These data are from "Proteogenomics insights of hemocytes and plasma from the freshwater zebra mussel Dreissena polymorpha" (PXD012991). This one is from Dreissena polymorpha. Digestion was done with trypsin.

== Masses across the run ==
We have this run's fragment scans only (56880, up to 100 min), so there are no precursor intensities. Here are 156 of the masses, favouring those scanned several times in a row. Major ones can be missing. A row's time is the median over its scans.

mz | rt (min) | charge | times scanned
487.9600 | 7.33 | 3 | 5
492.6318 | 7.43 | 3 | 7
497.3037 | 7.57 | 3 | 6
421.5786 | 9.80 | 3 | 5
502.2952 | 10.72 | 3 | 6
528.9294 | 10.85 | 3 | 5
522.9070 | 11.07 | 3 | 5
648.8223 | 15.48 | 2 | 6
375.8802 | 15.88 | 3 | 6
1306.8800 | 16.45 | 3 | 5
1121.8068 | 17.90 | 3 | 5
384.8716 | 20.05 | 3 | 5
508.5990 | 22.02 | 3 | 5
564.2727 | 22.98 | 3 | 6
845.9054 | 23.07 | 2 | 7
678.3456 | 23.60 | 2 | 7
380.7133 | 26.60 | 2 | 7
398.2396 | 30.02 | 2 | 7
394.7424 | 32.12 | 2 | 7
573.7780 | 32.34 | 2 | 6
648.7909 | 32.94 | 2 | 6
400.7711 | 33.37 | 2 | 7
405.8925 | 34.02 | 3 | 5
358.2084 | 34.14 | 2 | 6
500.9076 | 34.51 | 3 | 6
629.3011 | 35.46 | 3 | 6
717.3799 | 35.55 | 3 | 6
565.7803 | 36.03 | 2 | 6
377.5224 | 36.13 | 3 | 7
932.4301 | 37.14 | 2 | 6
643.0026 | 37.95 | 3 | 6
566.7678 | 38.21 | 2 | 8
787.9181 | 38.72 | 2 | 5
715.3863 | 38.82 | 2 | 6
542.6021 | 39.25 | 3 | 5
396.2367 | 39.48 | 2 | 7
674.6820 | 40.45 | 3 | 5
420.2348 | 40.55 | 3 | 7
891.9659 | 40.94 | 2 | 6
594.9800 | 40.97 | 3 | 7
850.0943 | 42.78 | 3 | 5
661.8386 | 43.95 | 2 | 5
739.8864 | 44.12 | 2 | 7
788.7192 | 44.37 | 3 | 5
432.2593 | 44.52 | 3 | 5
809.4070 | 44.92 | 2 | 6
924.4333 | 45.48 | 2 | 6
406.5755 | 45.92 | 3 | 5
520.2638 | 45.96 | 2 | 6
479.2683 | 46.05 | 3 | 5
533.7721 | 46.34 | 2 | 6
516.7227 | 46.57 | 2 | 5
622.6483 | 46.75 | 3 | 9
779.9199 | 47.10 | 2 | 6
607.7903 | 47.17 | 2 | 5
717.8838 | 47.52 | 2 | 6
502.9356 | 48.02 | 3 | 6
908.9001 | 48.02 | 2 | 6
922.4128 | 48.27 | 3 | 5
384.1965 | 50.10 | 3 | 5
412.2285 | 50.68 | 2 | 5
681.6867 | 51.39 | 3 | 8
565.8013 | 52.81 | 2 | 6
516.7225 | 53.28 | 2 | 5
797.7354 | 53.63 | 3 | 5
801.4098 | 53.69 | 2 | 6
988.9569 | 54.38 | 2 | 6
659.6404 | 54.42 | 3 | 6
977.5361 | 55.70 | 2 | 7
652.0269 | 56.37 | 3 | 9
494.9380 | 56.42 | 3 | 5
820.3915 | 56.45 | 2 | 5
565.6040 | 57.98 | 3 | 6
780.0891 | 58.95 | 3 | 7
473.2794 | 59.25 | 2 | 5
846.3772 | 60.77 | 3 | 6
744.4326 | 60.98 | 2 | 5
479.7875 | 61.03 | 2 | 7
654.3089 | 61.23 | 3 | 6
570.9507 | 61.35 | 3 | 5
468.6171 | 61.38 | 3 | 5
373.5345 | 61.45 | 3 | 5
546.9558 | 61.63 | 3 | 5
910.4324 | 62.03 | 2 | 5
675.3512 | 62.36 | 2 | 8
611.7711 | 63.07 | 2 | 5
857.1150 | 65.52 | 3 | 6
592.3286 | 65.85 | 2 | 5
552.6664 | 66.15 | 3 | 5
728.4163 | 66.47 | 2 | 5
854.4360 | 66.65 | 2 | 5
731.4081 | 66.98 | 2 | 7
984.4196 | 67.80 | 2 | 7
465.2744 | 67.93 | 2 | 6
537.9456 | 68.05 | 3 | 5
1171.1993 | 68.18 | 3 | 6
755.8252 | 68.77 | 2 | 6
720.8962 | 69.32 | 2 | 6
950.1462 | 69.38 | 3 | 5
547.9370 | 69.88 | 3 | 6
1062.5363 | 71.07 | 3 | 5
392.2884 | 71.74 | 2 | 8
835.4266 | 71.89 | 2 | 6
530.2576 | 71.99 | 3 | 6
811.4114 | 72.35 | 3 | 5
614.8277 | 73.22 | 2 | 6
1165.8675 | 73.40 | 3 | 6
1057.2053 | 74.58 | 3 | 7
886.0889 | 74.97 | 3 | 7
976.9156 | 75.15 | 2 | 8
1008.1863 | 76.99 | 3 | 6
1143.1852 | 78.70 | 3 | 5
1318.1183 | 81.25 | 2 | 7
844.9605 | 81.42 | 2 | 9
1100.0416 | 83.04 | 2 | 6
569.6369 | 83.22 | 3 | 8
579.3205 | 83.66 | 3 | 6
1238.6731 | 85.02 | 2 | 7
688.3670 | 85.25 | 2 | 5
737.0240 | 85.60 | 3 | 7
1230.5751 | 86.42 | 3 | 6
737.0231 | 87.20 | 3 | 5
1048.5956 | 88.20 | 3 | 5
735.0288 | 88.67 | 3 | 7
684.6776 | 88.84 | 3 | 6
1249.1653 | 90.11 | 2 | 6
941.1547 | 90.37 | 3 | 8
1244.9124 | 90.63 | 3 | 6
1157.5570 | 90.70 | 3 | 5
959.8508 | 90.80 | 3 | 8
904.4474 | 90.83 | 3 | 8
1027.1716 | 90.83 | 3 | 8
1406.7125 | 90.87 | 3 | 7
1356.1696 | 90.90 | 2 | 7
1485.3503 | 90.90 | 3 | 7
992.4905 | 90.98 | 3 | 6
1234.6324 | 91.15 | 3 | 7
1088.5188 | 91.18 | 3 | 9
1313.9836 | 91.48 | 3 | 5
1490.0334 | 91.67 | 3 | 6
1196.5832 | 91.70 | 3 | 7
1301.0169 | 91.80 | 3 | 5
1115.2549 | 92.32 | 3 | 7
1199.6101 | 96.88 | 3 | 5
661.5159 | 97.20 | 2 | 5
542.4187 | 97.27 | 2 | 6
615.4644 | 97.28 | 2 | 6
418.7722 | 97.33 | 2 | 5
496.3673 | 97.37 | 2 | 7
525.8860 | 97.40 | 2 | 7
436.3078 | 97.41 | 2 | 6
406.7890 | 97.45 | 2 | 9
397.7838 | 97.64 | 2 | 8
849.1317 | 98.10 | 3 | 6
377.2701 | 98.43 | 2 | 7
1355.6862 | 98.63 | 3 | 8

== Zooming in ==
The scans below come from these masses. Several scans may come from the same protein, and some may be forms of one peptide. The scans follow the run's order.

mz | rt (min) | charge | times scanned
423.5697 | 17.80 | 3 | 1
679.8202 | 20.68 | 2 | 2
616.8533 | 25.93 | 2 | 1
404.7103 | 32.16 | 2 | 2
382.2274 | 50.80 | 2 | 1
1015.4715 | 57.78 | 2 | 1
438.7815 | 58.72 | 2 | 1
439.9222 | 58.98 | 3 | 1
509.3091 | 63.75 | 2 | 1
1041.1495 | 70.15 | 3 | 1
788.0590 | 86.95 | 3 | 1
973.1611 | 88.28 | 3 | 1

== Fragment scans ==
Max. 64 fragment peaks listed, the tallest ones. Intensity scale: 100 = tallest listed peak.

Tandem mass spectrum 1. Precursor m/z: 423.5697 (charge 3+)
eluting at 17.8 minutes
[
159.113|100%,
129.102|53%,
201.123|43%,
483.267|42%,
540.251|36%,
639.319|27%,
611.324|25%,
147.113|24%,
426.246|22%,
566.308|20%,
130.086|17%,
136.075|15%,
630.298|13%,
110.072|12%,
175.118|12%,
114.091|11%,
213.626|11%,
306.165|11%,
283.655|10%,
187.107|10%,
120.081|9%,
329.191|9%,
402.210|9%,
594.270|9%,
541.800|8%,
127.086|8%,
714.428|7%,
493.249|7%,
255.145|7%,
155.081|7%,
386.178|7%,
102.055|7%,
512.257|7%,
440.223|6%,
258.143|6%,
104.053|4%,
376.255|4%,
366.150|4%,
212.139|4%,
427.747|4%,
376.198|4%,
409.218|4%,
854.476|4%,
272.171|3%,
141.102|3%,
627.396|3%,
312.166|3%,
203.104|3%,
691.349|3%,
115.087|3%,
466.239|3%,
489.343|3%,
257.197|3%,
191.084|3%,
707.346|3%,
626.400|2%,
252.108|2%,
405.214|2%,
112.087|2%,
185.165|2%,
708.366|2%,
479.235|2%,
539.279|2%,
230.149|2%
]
Fragment annotation:
147.113,y1 +K
376.255,y3 +TK
489.343,y4 +I
626.400,y5 +H
854.476,y7 +NN
427.747,y7 2+
541.800,y9 2+ +DI
187.107,b2 +SV
129.102,y1-H2O
130.086,y1-NH3
257.197,y2-H2O
159.113,a2
366.150,NNH internal
466.239,NHIT internal
479.235,INNH internal
110.072,immonium H
Peptide call: SVDINNHITKK
Confidence: 0.85
Alternatives: n/a
From: TAR DNA-binding protein 43 (DPMN_175724, A0A9D4E8P3)
Likely also present: GRDGPGVM(ox)GPGPR (3+, m/z 423.54): y1 175.118, y2 272.171, y3 329.191, b4 386.178, y4 426.246, y5 483.267, b6 540.251, y6 630.298, b7 639.319

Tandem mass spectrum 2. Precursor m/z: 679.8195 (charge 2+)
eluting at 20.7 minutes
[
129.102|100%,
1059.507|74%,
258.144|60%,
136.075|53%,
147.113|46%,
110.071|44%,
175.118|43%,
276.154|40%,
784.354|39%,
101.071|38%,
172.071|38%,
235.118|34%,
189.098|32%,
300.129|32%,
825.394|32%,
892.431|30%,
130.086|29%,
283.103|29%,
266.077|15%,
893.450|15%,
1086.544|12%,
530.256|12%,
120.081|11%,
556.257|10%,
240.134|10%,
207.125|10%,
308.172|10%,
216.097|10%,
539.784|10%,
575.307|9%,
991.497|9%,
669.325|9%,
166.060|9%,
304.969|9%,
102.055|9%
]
Fragment annotation:
147.113,y1 +K
276.154,y2 +E
575.307,y5 +AID
825.394,y7 +SY
1059.507,y9 +PH
530.256,y9 2+
172.071,b2 +NG
300.129,b3 +Q
129.102,y1-H2O
130.086,y1-NH3
258.144,y2-H2O
283.103,b3-NH3
207.125,PH-CO internal
235.118,PH internal
101.071,immonium Q
102.055,immonium E
110.071,immonium H
136.075,immonium Y
Peptide call: NGQPHSYAIDEK
Confidence: 0.99
Alternatives: n/a
From: Nudix hydrolase domain-containing protein (DPMN_008342, A0A9D4MZ36)

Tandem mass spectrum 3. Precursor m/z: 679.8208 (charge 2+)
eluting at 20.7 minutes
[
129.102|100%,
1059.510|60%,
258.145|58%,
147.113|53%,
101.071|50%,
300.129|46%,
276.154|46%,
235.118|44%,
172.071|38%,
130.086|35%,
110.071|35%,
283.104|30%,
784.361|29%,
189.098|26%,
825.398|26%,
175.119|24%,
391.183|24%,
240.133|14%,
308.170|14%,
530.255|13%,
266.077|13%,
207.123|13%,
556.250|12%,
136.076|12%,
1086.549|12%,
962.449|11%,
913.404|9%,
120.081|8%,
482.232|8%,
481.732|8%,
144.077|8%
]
Same precursor as scan 2 and at about the same time. Recurring here: that scan's b2, b3, y1, y2, y7, y9 and y9 2+.
Fragment annotation:
147.113,y1 +K
276.154,y2 +E
391.183,y3 +D
825.398,y7
962.449,y8 +H
481.732,y8 2+
1059.510,y9 +P
530.255,y9 2+
172.071,b2 +NG
300.129,b3 +Q
129.102,y1-H2O
130.086,y1-NH3
258.145,y2-H2O
283.104,b3-NH3
144.077,a2
207.123,PH-CO internal
235.118,PH internal
556.250,PHSYA internal
101.071,immonium Q
110.071,immonium H
136.076,immonium Y
482.232,y8 2+ 13C
Peptide call: NGQPHSYAIDEK
Confidence: 0.99
Alternatives: n/a
From: Nudix hydrolase domain-containing protein (DPMN_008342, A0A9D4MZ36)

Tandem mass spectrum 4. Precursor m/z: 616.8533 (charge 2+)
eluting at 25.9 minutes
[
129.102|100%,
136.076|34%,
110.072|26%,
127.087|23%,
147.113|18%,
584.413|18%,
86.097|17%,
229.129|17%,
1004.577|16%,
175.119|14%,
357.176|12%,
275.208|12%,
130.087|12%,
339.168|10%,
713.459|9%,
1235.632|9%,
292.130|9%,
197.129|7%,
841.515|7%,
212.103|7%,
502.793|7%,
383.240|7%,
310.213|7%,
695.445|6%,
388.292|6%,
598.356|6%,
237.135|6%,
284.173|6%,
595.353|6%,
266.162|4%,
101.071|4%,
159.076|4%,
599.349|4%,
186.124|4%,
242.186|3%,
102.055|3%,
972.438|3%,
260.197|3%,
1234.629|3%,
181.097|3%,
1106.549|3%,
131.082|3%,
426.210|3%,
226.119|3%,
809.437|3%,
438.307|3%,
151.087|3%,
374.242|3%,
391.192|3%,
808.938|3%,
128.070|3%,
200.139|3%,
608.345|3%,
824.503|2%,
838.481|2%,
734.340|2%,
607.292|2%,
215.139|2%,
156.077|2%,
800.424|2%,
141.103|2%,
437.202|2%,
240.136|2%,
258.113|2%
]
Fragment annotation: -
Peptide call: unassigned

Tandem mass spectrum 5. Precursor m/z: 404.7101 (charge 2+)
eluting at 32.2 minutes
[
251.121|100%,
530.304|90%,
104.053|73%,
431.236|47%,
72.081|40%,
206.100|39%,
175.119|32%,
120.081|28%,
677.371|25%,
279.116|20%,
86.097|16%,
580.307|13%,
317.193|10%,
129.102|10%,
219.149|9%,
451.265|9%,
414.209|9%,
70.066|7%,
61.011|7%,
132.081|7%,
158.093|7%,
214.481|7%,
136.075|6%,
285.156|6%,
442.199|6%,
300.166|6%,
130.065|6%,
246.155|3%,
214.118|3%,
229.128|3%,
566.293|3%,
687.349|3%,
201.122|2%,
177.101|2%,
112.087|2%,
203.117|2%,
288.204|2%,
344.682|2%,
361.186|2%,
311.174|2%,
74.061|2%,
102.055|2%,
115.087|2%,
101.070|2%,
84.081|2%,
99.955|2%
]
Fragment annotation:
175.119,y1 +R
431.236,y4 +QAG
530.304,y5 +V
677.371,y6 +F
279.116,b2 +MF
158.093,y1-NH3
414.209,y4-NH3
251.121,a2
72.081,immonium V
101.070,immonium Q
104.053,immonium M
112.087,immonium R-NH3
120.081,immonium F
Peptide call: MFVQAGR
Confidence: 0.60
Alternatives: MFQVAGR (prob. 0.15)

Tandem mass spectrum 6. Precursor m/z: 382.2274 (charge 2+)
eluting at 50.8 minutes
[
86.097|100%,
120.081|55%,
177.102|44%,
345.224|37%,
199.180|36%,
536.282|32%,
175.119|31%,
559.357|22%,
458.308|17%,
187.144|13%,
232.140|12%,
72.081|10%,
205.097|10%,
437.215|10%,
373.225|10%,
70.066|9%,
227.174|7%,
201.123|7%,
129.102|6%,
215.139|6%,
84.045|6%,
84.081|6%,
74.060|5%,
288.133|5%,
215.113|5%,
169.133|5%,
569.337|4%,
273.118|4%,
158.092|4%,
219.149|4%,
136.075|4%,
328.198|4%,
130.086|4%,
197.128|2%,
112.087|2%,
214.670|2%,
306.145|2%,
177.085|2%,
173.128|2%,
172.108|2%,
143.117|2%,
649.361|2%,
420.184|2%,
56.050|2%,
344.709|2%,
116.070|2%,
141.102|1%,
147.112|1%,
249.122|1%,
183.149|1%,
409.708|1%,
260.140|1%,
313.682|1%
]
Fragment annotation:
175.119,y1 +R
232.140,y2 +G
345.224,y3 +I
458.308,y4 +I
559.357,y5 +T
205.097,b2 +GF
306.145,b3 +T
158.092,y1-NH3
215.113,y2-NH3
328.198,y3-NH3
344.709,y6-H2O 2+
288.133,b3-H2O
177.102,a2
373.225,parent-H2O 2+
187.144,TI-CO internal
197.128,TI-H2O internal
199.180,II-CO internal
215.139,TI internal
227.174,II internal
249.122,FT internal
74.060,immonium T
86.097,immonium L/I
112.087,immonium R-NH3
120.081,immonium F
Peptide call: GFTIIGR
Confidence: 0.99
Alternatives: n/a
From: Ubiquinone biosynthesis protein (DPMN_170032, A0A9D4IB67)

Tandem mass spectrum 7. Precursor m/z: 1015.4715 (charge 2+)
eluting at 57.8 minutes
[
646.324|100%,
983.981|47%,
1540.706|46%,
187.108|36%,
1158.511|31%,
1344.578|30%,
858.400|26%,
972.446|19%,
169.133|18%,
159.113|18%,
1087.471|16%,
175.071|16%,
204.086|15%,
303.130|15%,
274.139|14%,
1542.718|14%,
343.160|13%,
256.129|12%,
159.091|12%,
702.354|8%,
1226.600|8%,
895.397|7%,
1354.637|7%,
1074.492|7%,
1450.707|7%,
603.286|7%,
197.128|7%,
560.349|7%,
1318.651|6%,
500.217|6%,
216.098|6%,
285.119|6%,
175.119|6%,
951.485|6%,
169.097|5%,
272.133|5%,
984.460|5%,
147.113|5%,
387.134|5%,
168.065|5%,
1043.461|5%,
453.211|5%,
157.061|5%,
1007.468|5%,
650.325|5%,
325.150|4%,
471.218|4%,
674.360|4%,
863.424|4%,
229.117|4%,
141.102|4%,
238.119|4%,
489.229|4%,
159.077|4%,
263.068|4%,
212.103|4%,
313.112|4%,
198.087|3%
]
Fragment annotation:
147.113,y1 +K
646.324,y5
858.400,y7 +PD
972.446,y8 +N
1087.471,y9 +D
1158.511,y10 +A
1344.578,y11 +W
1540.706,y13 +PV
187.108,b2 +SV
274.139,b3 +S
489.229,b5 +SQ
169.097,b2-H2O
256.129,b3-H2O
343.160,b4-H2O
471.218,b5-H2O
159.113,a2
157.061,SS-H2O internal
169.133,PV-CO internal
175.071,SS internal
197.128,PV internal
198.087,SQ-H2O internal
212.103,NP internal
216.098,SQ internal
285.119,SSQ-H2O internal
303.130,SSQ internal
387.134,PC(cam)E internal
500.217,PC(cam)EI internal
159.091,immonium W
Peptide call: SVSSQPVWADNPDPC(cam)EIK selected as M+1
Confidence: 0.99
Alternatives: n/a
From: Nudix hydrolase domain-containing protein (DPMN_008342, A0A9D4MZ36)

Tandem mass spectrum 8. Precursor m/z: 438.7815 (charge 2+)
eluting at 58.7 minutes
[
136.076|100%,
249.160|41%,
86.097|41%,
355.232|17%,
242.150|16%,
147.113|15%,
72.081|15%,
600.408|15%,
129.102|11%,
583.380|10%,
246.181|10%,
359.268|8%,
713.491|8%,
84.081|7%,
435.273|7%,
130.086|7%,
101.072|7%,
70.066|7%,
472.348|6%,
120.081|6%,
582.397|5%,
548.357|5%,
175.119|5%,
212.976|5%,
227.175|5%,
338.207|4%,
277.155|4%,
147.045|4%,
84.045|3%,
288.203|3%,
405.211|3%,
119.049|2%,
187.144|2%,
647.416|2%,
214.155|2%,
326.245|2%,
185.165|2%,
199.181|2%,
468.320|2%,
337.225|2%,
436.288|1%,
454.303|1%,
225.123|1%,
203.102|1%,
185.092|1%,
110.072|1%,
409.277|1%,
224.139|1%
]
Fragment annotation:
147.113,y1 +K
246.181,y2 +V
359.268,y3 +L
472.348,y4 +L
600.408,y5 +Q
713.491,y6 +L
277.155,b2 +YL
405.211,b3 +Q
129.102,y1-H2O
130.086,y1-NH3
583.380,y5-NH3
249.160,a2
199.181,LL-CO internal
214.155,LQ-CO internal
227.175,LL internal
242.150,LQ internal
326.245,LLV internal
355.232,LQL internal
454.303,QLLV internal
468.320,LQLL internal
72.081,immonium V
84.045,immonium Q-NH3
84.081,immonium K-NH3
86.097,immonium L/I
101.072,immonium Q
136.076,immonium Y
Peptide call: YLQLLVK
Confidence: 0.99
Alternatives: n/a
From: RNA helicase (DPMN_098308, A0A9D4LDF8)

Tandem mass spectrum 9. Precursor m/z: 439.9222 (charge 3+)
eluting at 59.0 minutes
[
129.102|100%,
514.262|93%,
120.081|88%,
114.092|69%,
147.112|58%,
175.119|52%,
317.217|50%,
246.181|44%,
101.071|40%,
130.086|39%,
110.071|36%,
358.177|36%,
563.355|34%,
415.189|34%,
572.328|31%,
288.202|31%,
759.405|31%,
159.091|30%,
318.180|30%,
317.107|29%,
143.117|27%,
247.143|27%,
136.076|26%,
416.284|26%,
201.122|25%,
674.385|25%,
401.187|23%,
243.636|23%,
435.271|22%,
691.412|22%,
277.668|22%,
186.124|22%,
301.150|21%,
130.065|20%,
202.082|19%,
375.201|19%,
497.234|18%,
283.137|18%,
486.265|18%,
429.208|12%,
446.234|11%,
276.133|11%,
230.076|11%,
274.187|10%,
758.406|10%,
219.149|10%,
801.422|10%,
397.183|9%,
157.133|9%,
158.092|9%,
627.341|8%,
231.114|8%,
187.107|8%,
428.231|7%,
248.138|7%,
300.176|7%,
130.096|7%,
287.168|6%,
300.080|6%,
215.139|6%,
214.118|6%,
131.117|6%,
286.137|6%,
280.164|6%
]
Fragment annotation:
147.112,y1 +K
246.181,y2 +V
317.217,y3 +A
416.284,y4 +V
563.355,y5 +F
691.412,y6 +Q
301.150,b3 +DGK
415.189,b4 +N
514.262,b5 +V
627.341,b6 +L
129.102,y1-H2O
130.086,y1-NH3
674.385,y6-NH3
283.137,b3-H2O
397.183,b4-H2O
497.234,b5-NH3
486.265,a5
318.180,FVA internal
375.201,QFV internal
101.071,immonium Q
120.081,immonium F
Peptide call: DGKNVLQFVAVK
Confidence: 0.99
Alternatives: n/a
From: Nudix hydrolase domain-containing protein (DPMN_008342, A0A9D4MZ36)

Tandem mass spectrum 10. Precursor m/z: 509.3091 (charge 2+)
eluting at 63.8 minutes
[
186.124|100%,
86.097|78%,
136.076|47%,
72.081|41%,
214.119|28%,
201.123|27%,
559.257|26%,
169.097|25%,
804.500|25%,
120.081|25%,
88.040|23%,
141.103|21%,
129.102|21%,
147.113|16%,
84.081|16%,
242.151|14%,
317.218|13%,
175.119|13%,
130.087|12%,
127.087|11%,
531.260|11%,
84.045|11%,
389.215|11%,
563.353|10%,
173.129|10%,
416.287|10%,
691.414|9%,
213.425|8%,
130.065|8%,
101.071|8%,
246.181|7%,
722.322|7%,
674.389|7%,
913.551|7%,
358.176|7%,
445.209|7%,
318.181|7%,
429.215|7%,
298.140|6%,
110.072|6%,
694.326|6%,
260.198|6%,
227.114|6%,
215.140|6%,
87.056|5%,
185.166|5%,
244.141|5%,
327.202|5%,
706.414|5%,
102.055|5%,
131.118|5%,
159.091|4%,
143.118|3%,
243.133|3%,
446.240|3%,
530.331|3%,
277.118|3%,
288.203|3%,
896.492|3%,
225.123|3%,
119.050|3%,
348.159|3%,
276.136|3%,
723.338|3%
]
Against scan 9, this peptide measures about 300.14 Da lighter. Shared peaks include that scan's y1, y2, y3, y4, y5 and y6. Moved by the same mass: that scan's b5 to 214.119 (b2 here), b6 to 327.202 (b3 here).
Fragment annotation:
147.113,y1 +K
246.181,y2 +V
317.218,y3 +A
416.287,y4 +V
563.353,y5 +F
691.414,y6 +Q
804.500,y7 +L
214.119,b2 +NV
327.202,b3 +L
129.102,y1-H2O
130.087,y1-NH3
674.389,y6-NH3
87.056,a1
186.124,a2
242.151,LQ internal
276.136,QF internal
318.181,FVA internal
446.240,QFVA internal
72.081,immonium V
84.045,immonium Q-NH3
84.081,immonium K-NH3
86.097,immonium L/I
101.071,immonium Q
120.081,immonium F
Peptide call: NVLQFVAVK
Confidence: 0.99
Alternatives: n/a
From: Nudix hydrolase domain-containing protein (DPMN_008342, A0A9D4MZ36)

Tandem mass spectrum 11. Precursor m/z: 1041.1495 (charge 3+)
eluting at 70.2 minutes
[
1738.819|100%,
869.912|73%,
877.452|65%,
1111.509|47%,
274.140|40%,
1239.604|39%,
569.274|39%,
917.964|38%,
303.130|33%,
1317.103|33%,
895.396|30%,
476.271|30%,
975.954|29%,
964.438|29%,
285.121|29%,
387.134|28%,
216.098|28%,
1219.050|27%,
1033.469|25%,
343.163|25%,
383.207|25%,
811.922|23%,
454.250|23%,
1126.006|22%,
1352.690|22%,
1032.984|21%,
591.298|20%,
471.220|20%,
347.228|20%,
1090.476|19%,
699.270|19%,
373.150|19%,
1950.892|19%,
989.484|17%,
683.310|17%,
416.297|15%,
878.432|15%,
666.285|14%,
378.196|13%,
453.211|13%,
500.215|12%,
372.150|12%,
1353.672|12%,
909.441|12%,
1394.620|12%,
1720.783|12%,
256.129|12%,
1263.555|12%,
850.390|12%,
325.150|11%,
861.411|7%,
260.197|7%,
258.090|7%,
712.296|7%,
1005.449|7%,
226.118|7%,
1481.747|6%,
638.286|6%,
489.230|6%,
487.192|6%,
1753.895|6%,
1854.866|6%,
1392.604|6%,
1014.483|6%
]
Fragment annotation:
260.197,y2 +LK
347.228,y3 +S
476.271,y4 +E
591.298,y5 +D
850.390,y7 +C(cam)V
964.438,y8 +N
1111.509,y9 +F
1239.604,y10 +K
1352.690,y11 +I
1738.819,y14 +PC(cam)E
869.912,y14 2+
1950.892,y16 +PD
975.954,y16 2+
1090.476,y18 2+ +DN
1126.006,y19 2+ +A
1219.050,y20 2+ +W
1317.103,y22 2+ +PV
274.140,b3 +SVS
489.230,b5 +SQ
256.129,b3-H2O
343.163,b4-H2O
471.220,b5-H2O
216.098,SQ internal
226.118,QP internal
258.090,PC(cam) internal
285.121,SSQ-H2O internal
303.130,SSQ internal
373.150,WAD internal
383.207,PVW internal
387.134,PC(cam)E internal
487.192,WADN internal
500.215,PC(cam)EI internal
569.274,PVWAD internal
712.296,PDPC(cam)EI internal
Peptide call: SVSSQPVWADNPDPC(cam)EIKFNC(cam)VDESLK
Confidence: 0.99
Alternatives: n/a
From: Nudix hydrolase domain-containing protein (DPMN_008342, A0A9D4MZ36)

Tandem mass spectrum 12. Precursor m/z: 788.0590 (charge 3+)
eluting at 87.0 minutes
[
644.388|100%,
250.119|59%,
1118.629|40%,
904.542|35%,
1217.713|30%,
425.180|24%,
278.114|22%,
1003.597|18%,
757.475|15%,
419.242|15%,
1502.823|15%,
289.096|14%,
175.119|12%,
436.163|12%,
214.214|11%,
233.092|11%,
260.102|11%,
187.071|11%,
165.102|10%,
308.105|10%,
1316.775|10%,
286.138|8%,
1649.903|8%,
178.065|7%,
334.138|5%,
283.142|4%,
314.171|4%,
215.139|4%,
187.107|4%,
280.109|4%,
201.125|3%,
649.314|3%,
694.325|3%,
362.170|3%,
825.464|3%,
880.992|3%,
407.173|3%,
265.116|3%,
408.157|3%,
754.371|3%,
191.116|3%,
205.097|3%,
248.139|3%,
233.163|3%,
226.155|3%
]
Fragment annotation:
175.119,y1 +R
419.242,y3 +PF
644.388,y5 +PK
757.475,y6 +I
904.542,y7 +F
1003.597,y8 +V
1118.629,y9 +D
1217.713,y10 +V
1316.775,y11 +V
1502.823,y13 +GE
1649.903,y14 +F
825.464,y14 2+
278.114,b2 +NY
425.180,b3 +F
260.102,b2-H2O
407.173,b3-H2O
408.157,b3-NH3
250.119,a2
187.071,GE internal
205.097,FG internal
226.155,PK internal
280.109,FC(cam)-CO internal
286.138,GEV internal
289.096,C(cam)Q internal
308.105,FC(cam) internal
314.171,VVD internal
334.138,FGE internal
362.170,DVF internal
436.163,FC(cam)Q internal
Peptide call: NYFC(cam)QFGEVVDVFIPKPFR
Confidence: 0.99
Alternatives: n/a
From: TAR DNA-binding protein 43 (DPMN_175724, A0A9D4E8P3)

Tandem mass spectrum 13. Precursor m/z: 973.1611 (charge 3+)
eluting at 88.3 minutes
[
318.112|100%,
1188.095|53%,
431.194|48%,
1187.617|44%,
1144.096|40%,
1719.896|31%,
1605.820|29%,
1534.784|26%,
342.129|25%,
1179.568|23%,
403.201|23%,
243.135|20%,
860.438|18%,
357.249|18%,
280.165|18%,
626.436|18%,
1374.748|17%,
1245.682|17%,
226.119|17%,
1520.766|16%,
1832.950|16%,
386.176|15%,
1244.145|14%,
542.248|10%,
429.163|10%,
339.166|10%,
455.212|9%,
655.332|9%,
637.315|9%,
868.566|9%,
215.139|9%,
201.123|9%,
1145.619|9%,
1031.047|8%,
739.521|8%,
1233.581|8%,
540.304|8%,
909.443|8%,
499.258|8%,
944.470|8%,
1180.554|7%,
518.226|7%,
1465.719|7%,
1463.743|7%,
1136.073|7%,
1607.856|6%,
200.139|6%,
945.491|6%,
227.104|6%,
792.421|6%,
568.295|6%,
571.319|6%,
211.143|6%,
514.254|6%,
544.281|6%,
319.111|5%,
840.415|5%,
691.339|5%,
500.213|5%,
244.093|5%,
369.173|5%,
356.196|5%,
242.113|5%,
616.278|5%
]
Fragment annotation:
357.249,y3 +PIK
626.436,y5 +RL
739.521,y6 +L
868.566,y7 +E
1374.748,y11
1534.784,y12 +C(cam)
1605.820,y13 +A
1719.896,y14 +N
860.438,y14 2+
1832.950,y15 +L
1031.047,y17 2+ +DL
1144.096,y19 2+ +PE
1187.617,y20 2+ +S
1244.145,y21 2+ +I
318.112,b3 +GME
431.194,b4 +L
544.281,b5 +I
403.201,a4
201.123,IS internal
211.143,LP internal
215.139,EL-CO internal
227.104,PE internal
243.135,EL internal
342.129,PED internal
429.163,SPED internal
455.212,PEDL internal
568.295,PEDLL internal
Peptide call: GMELISPEDLLNAC(cam)ETFEELRLPIK
Confidence: 0.99
Alternatives: n/a
From: Vacuolar protein-sorting-associated protein 36 (DPMN_117245, A0A9D4KQ50)

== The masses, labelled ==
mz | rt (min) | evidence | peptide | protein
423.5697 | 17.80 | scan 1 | SVDINNHITKK | TAR DNA-binding protein 43 (A0A9D4E8P3)
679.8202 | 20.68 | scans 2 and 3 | NGQPHSYAIDEK | Nudix hydrolase domain-containing protein (A0A9D4MZ36)
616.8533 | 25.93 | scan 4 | unknown | -
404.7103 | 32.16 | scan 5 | MFVQAGR (uncertain) | -
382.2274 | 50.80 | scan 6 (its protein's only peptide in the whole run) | GFTIIGR | Ubiquinone biosynthesis protein (A0A9D4IB67) (rests on one peptide)
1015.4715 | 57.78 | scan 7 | SVSSQPVWADNPDPC(cam)EIK selected as M+1 | Nudix hydrolase domain-containing protein (A0A9D4MZ36)
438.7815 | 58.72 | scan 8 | YLQLLVK | RNA helicase (A0A9D4LDF8)
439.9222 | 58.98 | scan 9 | DGKNVLQFVAVK | Nudix hydrolase domain-containing protein (A0A9D4MZ36)
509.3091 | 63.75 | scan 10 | NVLQFVAVK | Nudix hydrolase domain-containing protein (A0A9D4MZ36)
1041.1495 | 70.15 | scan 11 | SVSSQPVWADNPDPC(cam)EIKFNC(cam)VDESLK | Nudix hydrolase domain-containing protein (A0A9D4MZ36)
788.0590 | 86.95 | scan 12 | NYFC(cam)QFGEVVDVFIPKPFR | TAR DNA-binding protein 43 (A0A9D4E8P3)
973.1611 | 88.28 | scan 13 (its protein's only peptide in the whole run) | GMELISPEDLLNAC(cam)ETFEELRLPIK | Vacuolar protein-sorting-associated protein 36 (A0A9D4KQ50) (rests on one peptide)

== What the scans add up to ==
- Scans 1 and 12: 2 peptides of TAR DNA-binding protein 43 (DPMN_175724, A0A9D4E8P3). These scans cover residues 85-95 and 205-223 of its 411 residues.
- Scans 2, 3, 7, 9, 10 and 11: 5 peptides of Nudix hydrolase domain-containing protein (DPMN_008342, A0A9D4MZ36). These scans cover residues 46-72, 80-91 and 137-148 of its 283 residues.